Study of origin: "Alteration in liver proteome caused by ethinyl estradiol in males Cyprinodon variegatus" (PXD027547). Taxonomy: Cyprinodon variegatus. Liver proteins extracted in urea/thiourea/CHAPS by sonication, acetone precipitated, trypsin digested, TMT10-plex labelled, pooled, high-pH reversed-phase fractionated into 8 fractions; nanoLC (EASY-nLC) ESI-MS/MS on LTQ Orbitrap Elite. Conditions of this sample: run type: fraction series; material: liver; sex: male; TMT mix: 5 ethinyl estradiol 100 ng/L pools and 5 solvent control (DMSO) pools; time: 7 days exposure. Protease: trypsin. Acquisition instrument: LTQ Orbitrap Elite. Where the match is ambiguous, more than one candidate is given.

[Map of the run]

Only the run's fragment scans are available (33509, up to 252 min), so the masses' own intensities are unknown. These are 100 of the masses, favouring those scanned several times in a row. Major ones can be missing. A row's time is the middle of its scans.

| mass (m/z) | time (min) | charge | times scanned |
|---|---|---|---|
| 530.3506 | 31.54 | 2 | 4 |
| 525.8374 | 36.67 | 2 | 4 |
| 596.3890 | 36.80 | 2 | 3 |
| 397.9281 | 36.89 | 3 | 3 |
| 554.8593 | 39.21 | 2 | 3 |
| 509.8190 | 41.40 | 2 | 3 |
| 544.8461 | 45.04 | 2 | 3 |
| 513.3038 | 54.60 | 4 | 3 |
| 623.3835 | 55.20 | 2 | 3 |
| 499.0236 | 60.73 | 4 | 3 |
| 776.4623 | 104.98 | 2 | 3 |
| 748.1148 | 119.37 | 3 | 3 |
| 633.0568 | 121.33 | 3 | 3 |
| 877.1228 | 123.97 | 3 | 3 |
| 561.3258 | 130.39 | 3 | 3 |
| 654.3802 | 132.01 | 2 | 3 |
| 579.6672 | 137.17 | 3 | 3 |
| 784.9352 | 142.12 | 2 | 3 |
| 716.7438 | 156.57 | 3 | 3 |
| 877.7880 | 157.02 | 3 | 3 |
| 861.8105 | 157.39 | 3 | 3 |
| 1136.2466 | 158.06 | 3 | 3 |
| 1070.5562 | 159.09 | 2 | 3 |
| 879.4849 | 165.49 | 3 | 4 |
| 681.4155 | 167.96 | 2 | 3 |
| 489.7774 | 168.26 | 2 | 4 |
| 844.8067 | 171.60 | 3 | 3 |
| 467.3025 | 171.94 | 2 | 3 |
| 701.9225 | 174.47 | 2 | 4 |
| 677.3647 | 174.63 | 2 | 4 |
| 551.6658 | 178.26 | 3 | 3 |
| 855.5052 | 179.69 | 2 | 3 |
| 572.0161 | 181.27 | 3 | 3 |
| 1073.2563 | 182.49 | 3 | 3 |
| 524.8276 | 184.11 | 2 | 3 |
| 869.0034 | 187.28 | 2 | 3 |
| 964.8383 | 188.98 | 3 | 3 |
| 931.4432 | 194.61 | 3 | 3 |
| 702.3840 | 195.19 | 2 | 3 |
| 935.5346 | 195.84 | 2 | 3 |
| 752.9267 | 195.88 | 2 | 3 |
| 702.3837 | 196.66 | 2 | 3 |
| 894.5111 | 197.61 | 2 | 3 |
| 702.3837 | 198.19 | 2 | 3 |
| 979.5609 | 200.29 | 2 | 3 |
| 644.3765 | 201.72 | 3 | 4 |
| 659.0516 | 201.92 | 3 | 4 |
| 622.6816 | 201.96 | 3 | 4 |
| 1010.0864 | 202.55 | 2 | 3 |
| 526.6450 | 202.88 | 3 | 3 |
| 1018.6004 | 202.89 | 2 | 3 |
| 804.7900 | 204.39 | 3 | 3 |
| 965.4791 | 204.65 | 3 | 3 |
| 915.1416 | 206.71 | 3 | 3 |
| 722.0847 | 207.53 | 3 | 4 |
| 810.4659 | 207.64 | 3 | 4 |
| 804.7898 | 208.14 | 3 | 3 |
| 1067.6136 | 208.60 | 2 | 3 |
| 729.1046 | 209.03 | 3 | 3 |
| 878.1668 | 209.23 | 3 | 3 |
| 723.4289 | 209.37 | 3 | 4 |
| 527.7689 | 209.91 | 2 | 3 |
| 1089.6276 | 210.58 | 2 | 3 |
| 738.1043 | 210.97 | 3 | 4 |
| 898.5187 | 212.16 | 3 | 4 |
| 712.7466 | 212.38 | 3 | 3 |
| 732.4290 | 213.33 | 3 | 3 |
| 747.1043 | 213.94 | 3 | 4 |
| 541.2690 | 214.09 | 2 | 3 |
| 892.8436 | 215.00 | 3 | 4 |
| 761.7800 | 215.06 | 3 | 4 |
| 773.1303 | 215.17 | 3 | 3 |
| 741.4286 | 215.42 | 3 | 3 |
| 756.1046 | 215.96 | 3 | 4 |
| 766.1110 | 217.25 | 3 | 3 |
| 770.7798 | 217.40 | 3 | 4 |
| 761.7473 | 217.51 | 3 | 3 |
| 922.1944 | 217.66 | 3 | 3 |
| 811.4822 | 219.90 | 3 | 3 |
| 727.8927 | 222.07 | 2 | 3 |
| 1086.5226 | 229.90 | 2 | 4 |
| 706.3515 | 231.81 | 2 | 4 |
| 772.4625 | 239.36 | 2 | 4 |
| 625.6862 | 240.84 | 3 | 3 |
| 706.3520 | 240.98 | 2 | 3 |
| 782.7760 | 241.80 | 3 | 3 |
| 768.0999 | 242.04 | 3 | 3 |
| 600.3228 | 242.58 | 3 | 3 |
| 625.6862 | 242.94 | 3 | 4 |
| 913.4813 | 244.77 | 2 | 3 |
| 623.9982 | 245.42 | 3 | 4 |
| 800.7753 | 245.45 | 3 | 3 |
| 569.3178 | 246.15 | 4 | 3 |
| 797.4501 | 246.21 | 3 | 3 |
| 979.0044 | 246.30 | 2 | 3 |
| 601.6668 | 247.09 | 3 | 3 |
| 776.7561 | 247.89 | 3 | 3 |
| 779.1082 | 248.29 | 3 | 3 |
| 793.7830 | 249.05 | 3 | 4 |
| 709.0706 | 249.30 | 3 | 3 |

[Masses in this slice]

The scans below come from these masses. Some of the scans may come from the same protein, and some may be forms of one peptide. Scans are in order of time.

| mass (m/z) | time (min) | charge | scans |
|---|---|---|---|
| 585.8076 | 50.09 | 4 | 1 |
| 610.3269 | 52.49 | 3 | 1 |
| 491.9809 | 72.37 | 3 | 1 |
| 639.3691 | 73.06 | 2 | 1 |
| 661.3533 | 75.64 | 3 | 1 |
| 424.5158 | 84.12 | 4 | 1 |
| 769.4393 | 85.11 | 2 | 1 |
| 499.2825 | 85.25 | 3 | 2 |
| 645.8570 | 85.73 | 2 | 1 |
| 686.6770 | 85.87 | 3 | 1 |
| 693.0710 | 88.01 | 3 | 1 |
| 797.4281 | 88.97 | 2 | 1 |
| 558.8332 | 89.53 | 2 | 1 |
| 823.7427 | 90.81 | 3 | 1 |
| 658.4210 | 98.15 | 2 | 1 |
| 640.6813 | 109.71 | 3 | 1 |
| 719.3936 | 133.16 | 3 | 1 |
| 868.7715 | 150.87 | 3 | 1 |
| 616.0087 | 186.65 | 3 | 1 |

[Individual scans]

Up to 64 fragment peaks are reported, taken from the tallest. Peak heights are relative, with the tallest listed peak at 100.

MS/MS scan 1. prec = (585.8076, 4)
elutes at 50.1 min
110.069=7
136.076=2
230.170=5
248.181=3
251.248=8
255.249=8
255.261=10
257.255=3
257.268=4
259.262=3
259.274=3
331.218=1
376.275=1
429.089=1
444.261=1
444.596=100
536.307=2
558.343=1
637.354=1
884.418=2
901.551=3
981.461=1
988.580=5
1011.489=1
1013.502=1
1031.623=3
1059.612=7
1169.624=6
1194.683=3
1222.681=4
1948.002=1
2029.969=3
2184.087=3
Candidate sequences:
  (tmt)-QK(tmt)ADSAYHPSC(cam)TC(cam)K(tmt) (prob. 0.99)
Source protein: Choline dehydrogenase (A0A3Q2FCK5)
Annotation: {"110.069": "imm(H)", "136.076": "imm(Y)", "230.170": "intact tag", "376.275": "y(1)", "536.307": "y(2)", "637.354": "y(3)", "884.418": "y(5)", "901.551": "b(4)", "981.461": "y(6)", "988.580": "b(5)", "1031.623": "a(6)", "1059.612": "b(6)", "1194.683": "a(7)", "1222.681": "b(7)"}

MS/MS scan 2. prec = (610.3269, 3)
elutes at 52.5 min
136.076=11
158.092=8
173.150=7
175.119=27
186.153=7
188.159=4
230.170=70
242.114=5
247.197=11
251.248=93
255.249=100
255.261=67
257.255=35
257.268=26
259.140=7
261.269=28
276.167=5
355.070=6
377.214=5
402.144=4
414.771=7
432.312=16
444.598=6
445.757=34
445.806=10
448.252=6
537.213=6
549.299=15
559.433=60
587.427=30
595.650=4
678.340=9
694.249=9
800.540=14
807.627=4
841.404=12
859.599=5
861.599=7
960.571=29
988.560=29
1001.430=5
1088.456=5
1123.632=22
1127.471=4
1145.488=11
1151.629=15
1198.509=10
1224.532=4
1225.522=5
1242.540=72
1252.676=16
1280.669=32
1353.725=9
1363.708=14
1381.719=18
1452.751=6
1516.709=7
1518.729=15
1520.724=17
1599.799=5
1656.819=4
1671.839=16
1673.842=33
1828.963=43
Candidate sequences:
  (tmt)-K(tmt)PGSC(cam)YETATTR (prob. 0.99)
Source protein: Peroxisomal carnitine O-octanoyltransferase (A0A3Q2C7X3)
Annotation: {"136.076": "imm(Y)", "158.092": "y(1)-NH3", "175.119": "y(1)", "230.170": "intact tag", "242.114": "internal PGS", "259.140": "y(2)-NH3", "276.167": "y(2)", "377.214": "y(3)", "402.144": "internal PGSC(cam)", "414.771": "b(4)++", "448.252": "y(4)", "549.299": "y(5)", "559.433": "a(1)", "587.427": "b(1)", "678.340": "y(6)", "694.249": "internal PGSC(cam)YE", "841.404": "y(7)", "960.571": "a(5)", "988.560": "b(5)", "1001.430": "y(8)", "1123.632": "a(6)", "1127.471": "y(10)-H2O", "1145.488": "y(10)", "1151.629": "b(6)", "1224.532": "y(11)-H2O", "1225.522": "y(11)-NH3", "1242.540": "y(11)", "1252.676": "a(7)", "1280.669": "b(7)", "1353.725": "a(8)", "1363.708": "b(8)-H2O", "1381.719": "b(8)", "1452.751": "b(9)", "1828.963": "prec"}

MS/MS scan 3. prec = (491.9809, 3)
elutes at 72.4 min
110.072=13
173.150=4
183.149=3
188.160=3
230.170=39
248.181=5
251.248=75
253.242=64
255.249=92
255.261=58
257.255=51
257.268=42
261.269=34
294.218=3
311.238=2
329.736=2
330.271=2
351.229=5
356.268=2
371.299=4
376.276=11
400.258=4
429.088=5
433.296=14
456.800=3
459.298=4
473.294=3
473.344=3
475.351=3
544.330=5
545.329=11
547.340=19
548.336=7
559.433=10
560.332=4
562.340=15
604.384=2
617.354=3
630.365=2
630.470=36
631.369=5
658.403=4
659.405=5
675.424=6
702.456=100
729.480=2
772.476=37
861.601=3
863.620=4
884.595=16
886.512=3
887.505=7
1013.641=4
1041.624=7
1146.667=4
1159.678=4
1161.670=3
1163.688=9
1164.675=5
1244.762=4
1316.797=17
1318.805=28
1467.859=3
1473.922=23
Candidate sequences:
  (tmt)-K(tmt)DPLEGK(tmt) (prob. 0.99)
Source protein: Malectin (A0A3Q2DXQ0)
Annotation: {"230.170": "intact tag", "294.218": "b(1)++", "376.276": "y(1)", "400.258": "b(3)++", "433.296": "y(2)", "456.800": "b(4)++", "544.330": "y(3)-H2O", "559.433": "a(1)", "562.340": "y(3)", "658.403": "y(4)-NH3", "675.424": "y(4)", "702.456": "b(2)", "772.476": "y(5)", "887.505": "y(6)", "1473.922": "prec"}

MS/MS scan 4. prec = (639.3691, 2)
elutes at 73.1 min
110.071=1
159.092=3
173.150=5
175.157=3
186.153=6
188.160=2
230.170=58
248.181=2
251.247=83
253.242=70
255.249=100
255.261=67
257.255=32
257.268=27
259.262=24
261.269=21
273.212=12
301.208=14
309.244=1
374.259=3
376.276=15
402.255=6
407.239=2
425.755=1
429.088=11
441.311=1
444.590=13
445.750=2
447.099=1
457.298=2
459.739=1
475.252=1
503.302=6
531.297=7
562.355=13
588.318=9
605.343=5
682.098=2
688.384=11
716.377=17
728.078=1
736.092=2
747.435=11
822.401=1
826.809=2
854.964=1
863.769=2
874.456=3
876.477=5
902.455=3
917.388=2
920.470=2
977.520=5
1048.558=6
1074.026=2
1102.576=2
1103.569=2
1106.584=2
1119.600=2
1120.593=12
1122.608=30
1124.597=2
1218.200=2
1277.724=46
Candidate sequences:
  (tmt)-ATEGQWK(tmt) (prob. 0.99)
Source protein: Peroxisomal carnitine O-octanoyltransferase (A0A3Q2C7X3)
Annotation: {"159.092": "imm(W)", "230.170": "intact tag", "273.212": "a(1)", "301.208": "b(1)", "374.259": "a(2)", "376.276": "y(1)", "402.255": "b(2)", "503.302": "a(3)", "531.297": "b(3)", "562.355": "y(2)", "588.318": "b(4)", "688.384": "a(5)", "716.377": "b(5)", "747.435": "y(4)", "874.456": "a(6)", "876.477": "y(5)", "902.455": "b(6)", "977.520": "y(6)", "1277.724": "prec"}

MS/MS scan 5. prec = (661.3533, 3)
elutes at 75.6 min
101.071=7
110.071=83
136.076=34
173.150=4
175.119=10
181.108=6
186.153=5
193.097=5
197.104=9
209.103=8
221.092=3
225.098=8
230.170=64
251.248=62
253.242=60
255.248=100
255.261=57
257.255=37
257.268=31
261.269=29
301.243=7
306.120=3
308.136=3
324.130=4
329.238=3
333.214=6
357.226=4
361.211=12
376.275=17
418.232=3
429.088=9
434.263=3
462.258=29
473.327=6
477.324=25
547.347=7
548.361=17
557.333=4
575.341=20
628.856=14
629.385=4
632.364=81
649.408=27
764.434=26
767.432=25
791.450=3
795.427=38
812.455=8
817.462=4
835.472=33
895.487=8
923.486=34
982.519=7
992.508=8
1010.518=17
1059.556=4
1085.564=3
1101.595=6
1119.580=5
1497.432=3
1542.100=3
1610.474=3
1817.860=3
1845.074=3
Candidate sequences:
  (tmt)-MTIGYQSHADTATK(tmt) (prob. 0.99)
Source protein: Eukaryotic translation initiation factor 4eb (A0A3Q2EAZ9)
Annotation: {"101.071": "imm(Q)", "110.071": "imm(H)", "136.076": "imm(Y)", "181.108": "internal HA-CO", "193.097": "internal GY-CO", "197.104": "internal SH-CO", "209.103": "internal HA", "221.092": "internal GY", "225.098": "internal SH", "230.170": "intact tag", "324.130": "internal HAD", "333.214": "a(1)", "361.211": "b(1)", "376.275": "y(1)", "434.263": "a(2)", "462.258": "b(2)", "477.324": "y(2)", "547.347": "a(3)", "548.361": "y(3)", "557.333": "b(3)-H2O", "575.341": "b(3)", "632.364": "b(4)", "649.408": "y(4)", "764.434": "y(5)", "767.432": "a(5)", "795.427": "b(5)", "817.462": "y(6)-H2O", "835.472": "y(6)", "895.487": "a(6)", "923.486": "b(6)", "982.519": "a(7)", "992.508": "b(7)-H2O", "1010.518": "b(7)", "1059.556": "y(8)"}

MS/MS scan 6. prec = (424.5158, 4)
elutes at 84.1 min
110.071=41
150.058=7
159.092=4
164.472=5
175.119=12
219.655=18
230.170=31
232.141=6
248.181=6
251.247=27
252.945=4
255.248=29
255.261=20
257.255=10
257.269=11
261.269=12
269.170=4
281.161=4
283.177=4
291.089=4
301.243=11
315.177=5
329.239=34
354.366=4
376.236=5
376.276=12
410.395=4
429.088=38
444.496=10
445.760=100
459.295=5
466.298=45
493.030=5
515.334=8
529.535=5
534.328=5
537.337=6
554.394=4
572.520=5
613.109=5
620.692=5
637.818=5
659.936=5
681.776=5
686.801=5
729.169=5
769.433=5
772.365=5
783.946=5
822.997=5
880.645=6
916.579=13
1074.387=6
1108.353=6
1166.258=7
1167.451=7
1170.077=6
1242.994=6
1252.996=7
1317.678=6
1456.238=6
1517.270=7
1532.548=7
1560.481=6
Candidate sequences:
  (tmt)-VHAEIDK(tmt)VIGR (prob. 0.70)
  none of these (prob. 0.30)
Source protein: Cytochrome P450, family 2, subfamily N, polypeptide 13 (A0A3Q2CA26), if the peptide is right
Annotation: {"110.071": "imm(H)", "175.119": "y(1)", "230.170": "intact tag", "232.141": "y(2)", "269.170": "b(3)++", "301.243": "a(1)", "329.239": "b(1)", "466.298": "b(2)", "515.334": "y(7)++", "537.337": "b(3)", "916.579": "y(6)"}

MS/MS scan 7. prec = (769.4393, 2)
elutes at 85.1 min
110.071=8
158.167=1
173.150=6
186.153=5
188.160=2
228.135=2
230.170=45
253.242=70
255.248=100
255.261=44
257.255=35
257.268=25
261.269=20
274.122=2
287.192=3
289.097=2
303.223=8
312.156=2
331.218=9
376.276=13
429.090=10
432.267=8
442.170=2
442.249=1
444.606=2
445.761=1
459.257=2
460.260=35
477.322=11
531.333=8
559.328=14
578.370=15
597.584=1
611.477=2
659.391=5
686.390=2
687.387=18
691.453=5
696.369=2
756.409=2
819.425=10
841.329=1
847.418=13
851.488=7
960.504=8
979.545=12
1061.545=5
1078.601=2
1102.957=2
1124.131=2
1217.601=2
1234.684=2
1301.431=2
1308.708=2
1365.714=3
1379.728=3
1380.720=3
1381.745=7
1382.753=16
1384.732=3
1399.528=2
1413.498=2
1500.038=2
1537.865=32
Candidate sequences:
  (tmt)-TEVQC(cam)LTTK(tmt) (prob. 0.99)
Source protein: Choline dehydrogenase (A0A3Q2FCK5)
Annotation: {"230.170": "intact tag", "303.223": "a(1)", "331.218": "b(1)", "376.276": "y(1)", "432.267": "a(2)", "442.249": "b(2)-H2O", "460.260": "b(2)", "477.322": "y(2)", "531.333": "a(3)", "559.328": "b(3)", "578.370": "y(3)", "659.391": "a(4)", "687.387": "b(4)", "691.453": "y(4)", "819.425": "a(5)", "847.418": "b(5)", "851.488": "y(5)", "960.504": "b(6)", "979.545": "y(6)", "1061.545": "b(7)", "1078.601": "y(7)", "1537.865": "prec"}

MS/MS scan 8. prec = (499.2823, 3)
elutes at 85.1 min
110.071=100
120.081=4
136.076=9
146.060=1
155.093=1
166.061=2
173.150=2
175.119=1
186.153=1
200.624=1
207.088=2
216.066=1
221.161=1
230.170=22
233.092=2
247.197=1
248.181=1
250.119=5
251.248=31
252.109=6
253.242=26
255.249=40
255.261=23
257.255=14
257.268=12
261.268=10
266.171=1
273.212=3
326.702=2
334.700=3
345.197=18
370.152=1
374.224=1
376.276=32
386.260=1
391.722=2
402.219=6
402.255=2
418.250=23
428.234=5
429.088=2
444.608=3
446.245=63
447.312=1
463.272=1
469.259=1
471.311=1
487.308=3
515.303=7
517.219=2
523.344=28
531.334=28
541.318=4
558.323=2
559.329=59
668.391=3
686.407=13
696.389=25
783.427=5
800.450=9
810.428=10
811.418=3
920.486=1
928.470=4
Candidate sequences:
  (tmt)-DTIHNYFK(tmt) (prob. 0.99)
Source protein: Peroxisomal carnitine O-octanoyltransferase (A0A3Q2C7X3)
Annotation: {"110.071": "imm(H)", "120.081": "imm(F)", "136.076": "imm(Y)", "230.170": "intact tag", "252.109": "internal HN", "345.197": "b(1)", "376.276": "y(1)", "418.250": "a(2)", "428.234": "b(2)-H2O", "446.245": "b(2)", "469.259": "y(5)++", "523.344": "y(2)", "531.334": "a(3)", "541.318": "b(3)-H2O", "559.329": "b(3)", "668.391": "a(4)", "686.407": "y(3)", "696.389": "b(4)", "783.427": "y(4)-NH3", "800.450": "y(4)", "810.428": "b(5)", "920.486": "y(5)-NH3"}

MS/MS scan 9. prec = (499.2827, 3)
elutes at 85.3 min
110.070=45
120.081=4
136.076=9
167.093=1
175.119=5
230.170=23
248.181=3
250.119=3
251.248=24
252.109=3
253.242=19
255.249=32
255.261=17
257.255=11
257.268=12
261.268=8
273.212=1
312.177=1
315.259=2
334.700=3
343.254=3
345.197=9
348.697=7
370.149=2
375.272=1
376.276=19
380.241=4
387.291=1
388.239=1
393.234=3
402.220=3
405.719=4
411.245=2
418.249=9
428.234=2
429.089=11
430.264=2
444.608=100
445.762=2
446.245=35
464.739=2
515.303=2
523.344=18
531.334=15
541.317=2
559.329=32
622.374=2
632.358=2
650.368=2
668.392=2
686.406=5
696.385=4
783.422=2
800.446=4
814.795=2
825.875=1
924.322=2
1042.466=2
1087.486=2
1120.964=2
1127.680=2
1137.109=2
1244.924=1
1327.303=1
The same precursor as scan 8 and at about the same time. Recurring here: scan 8's b(1), b(2), b(3), b(4), y(1), y(2), y(3) and y(4).
Candidate sequences:
  (tmt)-DTIHNYFK(tmt) (prob. 0.99)
Source protein: Peroxisomal carnitine O-octanoyltransferase (A0A3Q2C7X3)
Annotation: {"110.070": "imm(H)", "120.081": "imm(F)", "136.076": "imm(Y)", "230.170": "intact tag", "252.109": "internal HN", "345.197": "b(1)", "348.697": "b(4)++", "376.276": "y(1)", "405.719": "b(5)++", "418.249": "a(2)", "428.234": "b(2)-H2O", "446.245": "b(2)", "523.344": "y(2)", "531.334": "a(3)", "541.317": "b(3)-H2O", "559.329": "b(3)", "668.392": "y(3)-H2O", "686.406": "y(3)", "696.385": "b(4)", "783.422": "y(4)-NH3", "800.446": "y(4)"}

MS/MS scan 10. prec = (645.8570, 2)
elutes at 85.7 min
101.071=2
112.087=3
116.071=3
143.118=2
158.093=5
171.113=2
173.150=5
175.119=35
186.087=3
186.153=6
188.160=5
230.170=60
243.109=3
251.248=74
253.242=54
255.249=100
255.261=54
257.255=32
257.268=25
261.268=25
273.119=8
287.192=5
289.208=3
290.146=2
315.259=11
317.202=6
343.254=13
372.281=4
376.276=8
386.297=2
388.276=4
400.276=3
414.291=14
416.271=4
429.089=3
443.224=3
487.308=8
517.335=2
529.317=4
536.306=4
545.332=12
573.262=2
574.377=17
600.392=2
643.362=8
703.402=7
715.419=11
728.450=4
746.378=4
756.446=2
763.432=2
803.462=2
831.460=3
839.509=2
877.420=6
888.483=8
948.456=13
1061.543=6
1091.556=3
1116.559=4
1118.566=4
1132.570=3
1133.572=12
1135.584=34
Candidate sequences:
  (tmt)-LAMTGQGIDR (prob. 0.99)
Source protein: carnitine O-palmitoyltransferase (A0A3Q2D2D2)
Annotation: {"101.071": "imm(Q)", "112.087": "imm(R-NH3)", "158.093": "y(1)-NH3", "175.119": "y(1)", "230.170": "intact tag", "273.119": "y(2)-NH3", "290.146": "y(2)", "315.259": "a(1)", "343.254": "b(1)", "386.297": "a(2)", "414.291": "b(2)", "443.224": "y(4)-NH3", "517.335": "a(3)", "545.332": "b(3)", "703.402": "b(5)", "746.378": "y(7)", "803.462": "a(6)", "831.460": "b(6)", "877.420": "y(8)", "888.483": "b(7)", "948.456": "y(9)"}
Probably co-isolated: (tmt)-GLENIC(cam)K(tmt) (2+), giving y(1) 376.276, b(2) 400.276, b(3) 529.317, y(2) 536.306, b(4) 643.362, b(5) 756.446, y(4) 763.432

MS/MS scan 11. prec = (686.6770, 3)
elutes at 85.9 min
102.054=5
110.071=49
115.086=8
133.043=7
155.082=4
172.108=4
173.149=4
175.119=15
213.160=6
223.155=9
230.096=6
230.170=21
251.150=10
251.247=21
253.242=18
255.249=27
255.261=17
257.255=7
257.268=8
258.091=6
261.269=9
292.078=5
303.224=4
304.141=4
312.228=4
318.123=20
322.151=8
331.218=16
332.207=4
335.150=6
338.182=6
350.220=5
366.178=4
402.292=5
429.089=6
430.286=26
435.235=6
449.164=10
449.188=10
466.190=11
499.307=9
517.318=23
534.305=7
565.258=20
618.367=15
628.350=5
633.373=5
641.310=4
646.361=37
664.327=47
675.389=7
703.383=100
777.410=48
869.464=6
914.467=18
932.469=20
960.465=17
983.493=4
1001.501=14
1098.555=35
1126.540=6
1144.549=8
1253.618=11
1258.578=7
Candidate sequences:
  (tmt)-TVSEGPC(cam)PSHLVVMC(cam)R (prob. 0.99)
Source protein: Peroxisomal carnitine O-octanoyltransferase (A0A3Q2C7X3)
Annotation: {"102.054": "imm(E)", "110.071": "imm(H)", "133.043": "imm(C(cam))", "155.082": "internal GP", "175.119": "y(1)", "213.160": "internal LV", "223.155": "internal HL-CO", "230.096": "internal PC(cam)-CO", "230.170": "intact tag", "251.150": "internal HL", "258.091": "internal PC(cam)", "292.078": "internal MC(cam)", "303.224": "a(1)", "304.141": "internal PSH-H2O", "312.228": "internal LVV", "318.123": "y(2)-NH3", "322.151": "internal PSH", "331.218": "b(1)", "335.150": "y(2)", "338.182": "internal SHL", "350.220": "internal HLV", "402.292": "a(2)", "430.286": "b(2)", "435.235": "internal PSHL", "449.164": "y(3)-NH3", "466.190": "y(3)", "499.307": "b(3)-H2O", "517.318": "b(3)", "534.305": "internal PSHLV", "565.258": "y(4)", "618.367": "a(4)", "628.350": "b(4)-H2O", "633.373": "internal PSHLVV", "641.310": "b(10)++", "646.361": "b(4)", "664.327": "y(5)", "675.389": "a(5)", "703.383": "b(5)", "777.410": "y(6)", "914.467": "y(7)", "932.469": "a(7)", "960.465": "b(7)", "983.493": "y(8)-H2O", "1001.501": "y(8)", "1098.555": "y(9)", "1126.540": "b(9)-H2O", "1144.549": "b(9)", "1258.578": "y(10)"}

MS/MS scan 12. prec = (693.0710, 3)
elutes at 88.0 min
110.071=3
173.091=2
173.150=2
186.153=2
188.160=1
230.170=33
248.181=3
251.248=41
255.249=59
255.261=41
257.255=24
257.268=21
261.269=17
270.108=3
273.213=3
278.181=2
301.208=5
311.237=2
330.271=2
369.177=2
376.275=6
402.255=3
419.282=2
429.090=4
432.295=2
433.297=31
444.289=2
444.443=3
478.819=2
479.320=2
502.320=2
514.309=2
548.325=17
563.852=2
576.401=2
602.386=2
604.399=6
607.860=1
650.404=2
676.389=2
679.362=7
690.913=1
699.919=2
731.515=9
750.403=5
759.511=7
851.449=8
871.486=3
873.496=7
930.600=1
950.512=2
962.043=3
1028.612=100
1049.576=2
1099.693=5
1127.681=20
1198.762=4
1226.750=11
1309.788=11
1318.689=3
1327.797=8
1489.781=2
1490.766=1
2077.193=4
Candidate sequences:
  (tmt)-ATK(tmt)PGDVVTAMN(deam)GK(tmt) (prob. 0.99)
Source protein: Cytosol aminopeptidase (A0A3Q2CQQ2)
Annotation: {"173.091": "internal TA", "230.170": "intact tag", "270.108": "internal PGD", "273.213": "a(1)", "301.208": "b(1)", "369.177": "internal PGDV", "376.275": "y(1)", "402.255": "b(2)", "433.297": "y(2)", "548.325": "y(3)", "679.362": "y(4)", "690.913": "b(10)-H2O++", "699.919": "b(10)++", "731.515": "a(3)", "750.403": "y(5)", "759.511": "b(3)", "851.449": "y(6)", "950.512": "y(7)", "1028.612": "b(6)", "1049.576": "y(8)", "1099.693": "a(7)", "1127.681": "b(7)", "1198.762": "a(8)", "1226.750": "b(8)", "1309.788": "b(9)-H2O", "1318.689": "y(11)", "1327.797": "b(9)", "2077.193": "prec"}

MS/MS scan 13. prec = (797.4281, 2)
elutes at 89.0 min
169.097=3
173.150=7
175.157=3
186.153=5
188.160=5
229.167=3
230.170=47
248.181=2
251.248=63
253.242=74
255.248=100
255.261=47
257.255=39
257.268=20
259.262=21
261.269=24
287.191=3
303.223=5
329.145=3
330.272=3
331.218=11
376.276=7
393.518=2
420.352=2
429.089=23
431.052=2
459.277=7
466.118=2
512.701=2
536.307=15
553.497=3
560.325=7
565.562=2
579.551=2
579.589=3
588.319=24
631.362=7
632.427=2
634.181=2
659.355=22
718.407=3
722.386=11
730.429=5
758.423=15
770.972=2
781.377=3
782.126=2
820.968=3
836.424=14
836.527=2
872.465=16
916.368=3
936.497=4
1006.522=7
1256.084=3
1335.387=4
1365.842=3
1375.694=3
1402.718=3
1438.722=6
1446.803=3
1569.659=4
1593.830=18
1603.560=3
Candidate sequences:
  (tmt)-TQEAVNWC(cam)K(tmt) (prob. 0.99)
Source protein: Peroxisomal carnitine O-octanoyltransferase (A0A3Q2C7X3)
Annotation: {"230.170": "intact tag", "303.223": "a(1)", "329.145": "internal QEA", "331.218": "b(1)", "376.276": "y(1)", "459.277": "b(2)", "536.307": "y(2)", "560.325": "a(3)", "588.319": "b(3)", "631.362": "a(4)", "659.355": "b(4)", "722.386": "y(3)", "730.429": "a(5)", "758.423": "b(5)", "836.424": "y(4)", "872.465": "b(6)"}

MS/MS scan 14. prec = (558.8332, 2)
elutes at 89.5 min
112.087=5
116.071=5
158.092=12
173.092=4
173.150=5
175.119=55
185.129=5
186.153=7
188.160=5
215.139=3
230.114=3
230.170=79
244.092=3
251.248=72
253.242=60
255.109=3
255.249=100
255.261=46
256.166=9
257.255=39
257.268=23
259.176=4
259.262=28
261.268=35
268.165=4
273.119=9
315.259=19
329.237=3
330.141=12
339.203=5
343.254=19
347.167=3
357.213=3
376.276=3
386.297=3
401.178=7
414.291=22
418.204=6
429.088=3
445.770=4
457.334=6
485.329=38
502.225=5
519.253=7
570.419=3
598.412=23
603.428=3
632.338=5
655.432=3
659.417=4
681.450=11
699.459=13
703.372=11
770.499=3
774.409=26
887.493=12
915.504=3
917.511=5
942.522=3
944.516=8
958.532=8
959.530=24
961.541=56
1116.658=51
Candidate sequences:
  (tmt)-LAALTAGDR (prob. 0.99)
Source protein: carnitine O-palmitoyltransferase (A0A3Q2D2D2)
Annotation: {"112.087": "imm(R-NH3)", "158.092": "y(1)-NH3", "175.119": "y(1)", "230.114": "internal TAG", "230.170": "intact tag", "244.092": "internal AGD", "256.166": "internal AAL", "273.119": "y(2)-NH3", "315.259": "a(1)", "330.141": "y(3)-NH3", "343.254": "b(1)", "347.167": "y(3)", "357.213": "internal AALT", "386.297": "a(2)", "401.178": "y(4)-NH3", "414.291": "b(2)", "418.204": "y(4)", "457.334": "a(3)", "485.329": "b(3)", "502.225": "y(5)-NH3", "519.253": "y(5)", "570.419": "a(4)", "598.412": "b(4)", "632.338": "y(6)", "681.450": "b(5)-H2O", "699.459": "b(5)", "703.372": "y(7)", "770.499": "b(6)", "774.409": "y(8)", "1116.658": "prec"}

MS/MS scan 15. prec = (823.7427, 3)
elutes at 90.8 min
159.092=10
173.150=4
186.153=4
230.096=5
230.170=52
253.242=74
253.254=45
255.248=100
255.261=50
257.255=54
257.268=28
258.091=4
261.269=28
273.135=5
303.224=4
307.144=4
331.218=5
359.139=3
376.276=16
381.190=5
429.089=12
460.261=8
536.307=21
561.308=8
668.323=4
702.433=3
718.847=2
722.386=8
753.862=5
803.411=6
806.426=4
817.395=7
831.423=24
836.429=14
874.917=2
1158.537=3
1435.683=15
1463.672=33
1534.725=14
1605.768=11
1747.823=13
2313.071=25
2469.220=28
Compared with scan 13, the neutral mass is about 875.36 Da heavier. Shared peaks include that scan's b(1), y(1), y(2), y(3) and y(4). Shifted by that mass: scan 13's b(3) to 1463.672 (b(10) here), b(4) to 1534.725 (b(11) here), b(6) to 1747.823 (b(13) here).
Candidate sequences:
  (tmt)-TETMRPC(cam)TQEAVNWC(cam)K(tmt) (prob. 0.99)
Source protein: Peroxisomal carnitine O-octanoyltransferase (A0A3Q2C7X3)
Annotation: {"159.092": "imm(W)", "230.170": "intact tag", "303.224": "a(1)", "331.218": "b(1)", "359.139": "internal PC(cam)T", "376.276": "y(1)", "460.261": "b(2)", "536.307": "y(2)", "561.308": "b(3)", "722.386": "y(3)", "753.862": "y(10)-H2O++", "817.395": "b(12)++", "831.423": "b(5)-NH3", "836.429": "y(4)", "1435.683": "a(10)", "1463.672": "b(10)", "1534.725": "b(11)", "1747.823": "b(13)", "2469.220": "prec"}

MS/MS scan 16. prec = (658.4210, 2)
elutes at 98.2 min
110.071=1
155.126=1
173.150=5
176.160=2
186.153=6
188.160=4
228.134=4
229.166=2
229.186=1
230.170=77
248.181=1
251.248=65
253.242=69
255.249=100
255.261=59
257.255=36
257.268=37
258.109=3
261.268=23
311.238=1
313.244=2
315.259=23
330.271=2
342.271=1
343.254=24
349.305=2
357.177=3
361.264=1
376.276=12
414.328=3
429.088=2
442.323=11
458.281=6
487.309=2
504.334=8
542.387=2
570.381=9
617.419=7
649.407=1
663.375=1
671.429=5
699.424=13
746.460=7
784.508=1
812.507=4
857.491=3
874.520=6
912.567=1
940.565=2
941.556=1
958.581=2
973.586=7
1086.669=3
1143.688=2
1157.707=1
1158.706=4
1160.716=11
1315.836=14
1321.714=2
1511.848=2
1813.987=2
Candidate sequences:
  (tmt)-IVQELQK(tmt) (prob. 0.99)
Source protein: 2'-deoxynucleoside 5'-phosphate N-hydrolase 1 (DNPH1, A0A3Q2CQ07)
Annotation: {"230.170": "intact tag", "315.259": "a(1)", "343.254": "b(1)", "357.177": "internal VQE", "376.276": "y(1)", "414.328": "a(2)", "442.323": "b(2)", "487.309": "y(2)-NH3", "504.334": "y(2)", "542.387": "a(3)", "570.381": "b(3)", "617.419": "y(3)", "671.429": "a(4)", "699.424": "b(4)", "746.460": "y(4)", "784.508": "a(5)", "812.507": "b(5)", "857.491": "y(5)-NH3", "874.520": "y(5)", "912.567": "a(6)", "940.565": "b(6)", "973.586": "y(6)", "1315.836": "prec"}

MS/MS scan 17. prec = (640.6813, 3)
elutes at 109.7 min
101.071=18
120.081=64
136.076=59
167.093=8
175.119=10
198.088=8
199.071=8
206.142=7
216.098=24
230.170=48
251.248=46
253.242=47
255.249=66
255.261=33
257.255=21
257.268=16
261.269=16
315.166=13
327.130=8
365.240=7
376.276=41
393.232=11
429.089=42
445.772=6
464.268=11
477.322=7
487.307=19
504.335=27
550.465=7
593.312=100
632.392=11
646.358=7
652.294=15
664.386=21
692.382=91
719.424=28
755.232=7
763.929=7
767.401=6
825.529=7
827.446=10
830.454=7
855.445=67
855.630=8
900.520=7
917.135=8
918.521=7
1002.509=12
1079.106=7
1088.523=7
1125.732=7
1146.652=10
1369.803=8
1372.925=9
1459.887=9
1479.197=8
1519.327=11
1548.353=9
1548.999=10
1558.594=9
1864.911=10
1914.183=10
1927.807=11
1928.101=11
Candidate sequences:
  (tmt)-YAEVYFAQSQQK(tmt) (prob. 0.99)
Source protein: Malectin (A0A3Q2DXQ0)
Annotation: {"101.071": "imm(Q)", "120.081": "imm(F)", "136.076": "imm(Y)", "198.088": "internal QS-H2O", "216.098": "internal QS", "230.170": "intact tag", "365.240": "a(1)", "376.276": "y(1)", "393.232": "b(1)", "464.268": "b(2)", "487.307": "y(2)-NH3", "504.335": "y(2)", "593.312": "b(3)", "632.392": "y(3)", "664.386": "a(4)", "692.382": "b(4)", "719.424": "y(4)", "827.446": "a(5)", "830.454": "y(5)-NH3", "855.445": "b(5)", "918.521": "y(6)", "1002.509": "b(6)"}

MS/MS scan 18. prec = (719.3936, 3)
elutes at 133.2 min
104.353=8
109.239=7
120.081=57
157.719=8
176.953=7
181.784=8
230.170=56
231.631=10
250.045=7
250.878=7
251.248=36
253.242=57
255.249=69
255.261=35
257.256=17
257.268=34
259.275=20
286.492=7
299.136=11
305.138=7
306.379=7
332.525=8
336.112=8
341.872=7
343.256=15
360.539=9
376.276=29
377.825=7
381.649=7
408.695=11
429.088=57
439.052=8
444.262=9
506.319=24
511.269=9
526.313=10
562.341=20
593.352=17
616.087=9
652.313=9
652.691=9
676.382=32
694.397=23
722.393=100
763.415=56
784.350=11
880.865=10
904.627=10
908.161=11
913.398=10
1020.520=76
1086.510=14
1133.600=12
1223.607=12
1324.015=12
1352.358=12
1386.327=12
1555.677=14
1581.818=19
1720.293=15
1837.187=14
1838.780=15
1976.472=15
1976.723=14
Candidate sequences:
  (tmt)-LYSEPSGGIFLSNGEK(tmt) (prob. 0.99)
Source protein: Cytochrome P450, family 2, subfamily N, polypeptide 13 (A0A3Q2CA26)
Annotation: {"120.081": "imm(F)", "230.170": "intact tag", "299.136": "internal PSGG", "343.256": "b(1)", "376.276": "y(1)", "506.319": "b(2)", "562.341": "y(3)", "593.352": "b(3)", "676.382": "y(4)", "694.397": "a(4)", "722.393": "b(4)", "763.415": "y(5)", "1020.520": "b(8)", "1133.600": "b(9)"}

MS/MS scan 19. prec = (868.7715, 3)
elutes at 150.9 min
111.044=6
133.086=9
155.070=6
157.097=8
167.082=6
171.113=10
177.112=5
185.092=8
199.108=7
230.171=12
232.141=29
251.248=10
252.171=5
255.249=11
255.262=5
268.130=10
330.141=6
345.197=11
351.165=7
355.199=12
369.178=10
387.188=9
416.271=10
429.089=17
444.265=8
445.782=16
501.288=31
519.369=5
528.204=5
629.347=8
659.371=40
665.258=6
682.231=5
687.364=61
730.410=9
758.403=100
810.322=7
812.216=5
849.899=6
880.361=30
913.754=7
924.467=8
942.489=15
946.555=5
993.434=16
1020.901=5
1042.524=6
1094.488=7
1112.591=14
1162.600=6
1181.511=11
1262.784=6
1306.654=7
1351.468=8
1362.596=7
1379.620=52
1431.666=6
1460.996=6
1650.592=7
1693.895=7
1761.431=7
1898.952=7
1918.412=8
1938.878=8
Candidate sequences:
  (tmt)-DVGWAPSIGLPTSTIASC(cam)SQDGR (prob. 0.99)
Source protein: Protein SEC13 homolog (A0A3Q2DXJ4)
Annotation: {"157.097": "internal VG", "167.082": "internal PS-H2O", "171.113": "internal IG", "185.092": "internal PS", "199.108": "internal PT", "230.171": "intact tag", "232.141": "y(2)", "330.141": "y(3)-NH3", "345.197": "b(1)", "355.199": "internal PSIG", "387.188": "internal PTST", "416.271": "a(2)", "444.265": "b(2)", "501.288": "b(3)", "659.371": "a(4)", "687.364": "b(4)", "730.410": "a(5)", "758.403": "b(5)", "880.361": "y(8)", "942.489": "b(7)", "993.434": "y(9)", "1094.488": "y(10)", "1112.591": "b(9)", "1181.511": "y(11)", "1362.596": "y(13)-NH3", "1379.620": "y(13)"}

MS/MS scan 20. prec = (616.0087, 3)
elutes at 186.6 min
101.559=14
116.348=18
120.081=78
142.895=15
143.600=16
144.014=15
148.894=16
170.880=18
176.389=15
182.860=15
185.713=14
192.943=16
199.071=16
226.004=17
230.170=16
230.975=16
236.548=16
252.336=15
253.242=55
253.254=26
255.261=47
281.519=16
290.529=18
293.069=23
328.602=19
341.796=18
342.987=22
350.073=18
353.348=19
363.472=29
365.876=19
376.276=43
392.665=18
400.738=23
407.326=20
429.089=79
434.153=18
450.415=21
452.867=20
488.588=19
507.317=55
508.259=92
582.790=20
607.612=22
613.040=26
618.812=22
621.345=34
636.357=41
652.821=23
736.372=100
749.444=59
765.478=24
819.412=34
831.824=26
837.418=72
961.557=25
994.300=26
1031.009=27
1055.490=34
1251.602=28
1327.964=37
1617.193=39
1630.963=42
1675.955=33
Candidate sequences:
  (tmt)-DYIDTFLIEMK(tmt) (prob. 0.99)
Source protein: Cytochrome P450, family 2, subfamily N, polypeptide 13 (A0A3Q2CA26)
Annotation: {"120.081": "imm(F)", "230.170": "intact tag", "376.276": "y(1)", "507.317": "y(2)", "508.259": "b(2)", "621.345": "b(3)", "636.357": "y(3)", "736.372": "b(4)", "749.444": "y(4)", "819.412": "b(5)-H2O", "837.418": "b(5)"}

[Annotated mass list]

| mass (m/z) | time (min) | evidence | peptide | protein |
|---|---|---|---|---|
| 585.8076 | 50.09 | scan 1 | (tmt)-QK(tmt)ADSAYHPSC(cam)TC(cam)K(tmt) | Choline dehydrogenase (A0A3Q2FCK5) |
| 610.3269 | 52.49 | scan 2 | (tmt)-K(tmt)PGSC(cam)YETATTR | Peroxisomal carnitine O-octanoyltransferase (A0A3Q2C7X3) |
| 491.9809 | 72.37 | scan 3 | (tmt)-K(tmt)DPLEGK(tmt) | Malectin (A0A3Q2DXQ0) |
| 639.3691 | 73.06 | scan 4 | (tmt)-ATEGQWK(tmt) | Peroxisomal carnitine O-octanoyltransferase (A0A3Q2C7X3) |
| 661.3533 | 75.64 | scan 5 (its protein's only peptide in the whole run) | (tmt)-MTIGYQSHADTATK(tmt) | Eukaryotic translation initiation factor 4eb (A0A3Q2EAZ9) (rests on one peptide) |
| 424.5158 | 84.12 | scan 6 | (tmt)-VHAEIDK(tmt)VIGR (uncertain) | Cytochrome P450, family 2, subfamily N, polypeptide 13 (A0A3Q2CA26), if the peptide is right |
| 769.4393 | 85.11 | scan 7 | (tmt)-TEVQC(cam)LTTK(tmt) | Choline dehydrogenase (A0A3Q2FCK5) |
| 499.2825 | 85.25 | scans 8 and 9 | (tmt)-DTIHNYFK(tmt) | Peroxisomal carnitine O-octanoyltransferase (A0A3Q2C7X3) |
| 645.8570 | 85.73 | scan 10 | (tmt)-LAMTGQGIDR | carnitine O-palmitoyltransferase (A0A3Q2D2D2) |
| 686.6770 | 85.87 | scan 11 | (tmt)-TVSEGPC(cam)PSHLVVMC(cam)R | Peroxisomal carnitine O-octanoyltransferase (A0A3Q2C7X3) |
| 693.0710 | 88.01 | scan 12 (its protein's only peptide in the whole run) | (tmt)-ATK(tmt)PGDVVTAMN(deam)GK(tmt) | Cytosol aminopeptidase (A0A3Q2CQQ2) (rests on one peptide) |
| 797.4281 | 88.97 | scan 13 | (tmt)-TQEAVNWC(cam)K(tmt) | Peroxisomal carnitine O-octanoyltransferase (A0A3Q2C7X3) |
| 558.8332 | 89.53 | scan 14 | (tmt)-LAALTAGDR | carnitine O-palmitoyltransferase (A0A3Q2D2D2) |
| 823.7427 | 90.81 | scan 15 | (tmt)-TETMRPC(cam)TQEAVNWC(cam)K(tmt) | Peroxisomal carnitine O-octanoyltransferase (A0A3Q2C7X3) |
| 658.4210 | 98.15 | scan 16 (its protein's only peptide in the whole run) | (tmt)-IVQELQK(tmt) | DNPH1 (rests on one peptide) |
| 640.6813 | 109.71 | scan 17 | (tmt)-YAEVYFAQSQQK(tmt) | Malectin (A0A3Q2DXQ0) |
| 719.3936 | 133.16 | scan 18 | (tmt)-LYSEPSGGIFLSNGEK(tmt) | Cytochrome P450, family 2, subfamily N, polypeptide 13 (A0A3Q2CA26) |
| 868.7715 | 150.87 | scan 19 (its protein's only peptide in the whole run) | (tmt)-DVGWAPSIGLPTSTIASC(cam)SQDGR | Protein SEC13 homolog (A0A3Q2DXJ4) (rests on one peptide) |
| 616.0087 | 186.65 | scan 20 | (tmt)-DYIDTFLIEMK(tmt) | Cytochrome P450, family 2, subfamily N, polypeptide 13 (A0A3Q2CA26) |

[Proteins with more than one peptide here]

- Scans 1 and 7: 2 peptides of Choline dehydrogenase (A0A3Q2FCK5). These scans cover residues 267-275 and 515-528 of its 605 residues.
- Scans 2, 4, 8, 9, 11, 13 and 15: 6 peptides of Peroxisomal carnitine O-octanoyltransferase (A0A3Q2C7X3). These scans cover residues 174-197, 348-354, 434-445 and 452-467 of its 612 residues.
- Scans 3 and 17: 2 peptides of Malectin (A0A3Q2DXQ0). These scans cover residues 58-64 and 116-127 of its 286 residues.
- Scans 10 and 14: 2 peptides of carnitine O-palmitoyltransferase (A0A3Q2D2D2). These scans cover residues 380-388 and 644-653 of its 771 residues.
- Scans 18 and 20: 2 peptides of Cytochrome P450, family 2, subfamily N, polypeptide 13 (A0A3Q2CA26). These scans cover residues 114-129 and 272-282 of its 497 residues. Scan 6 may belong here too.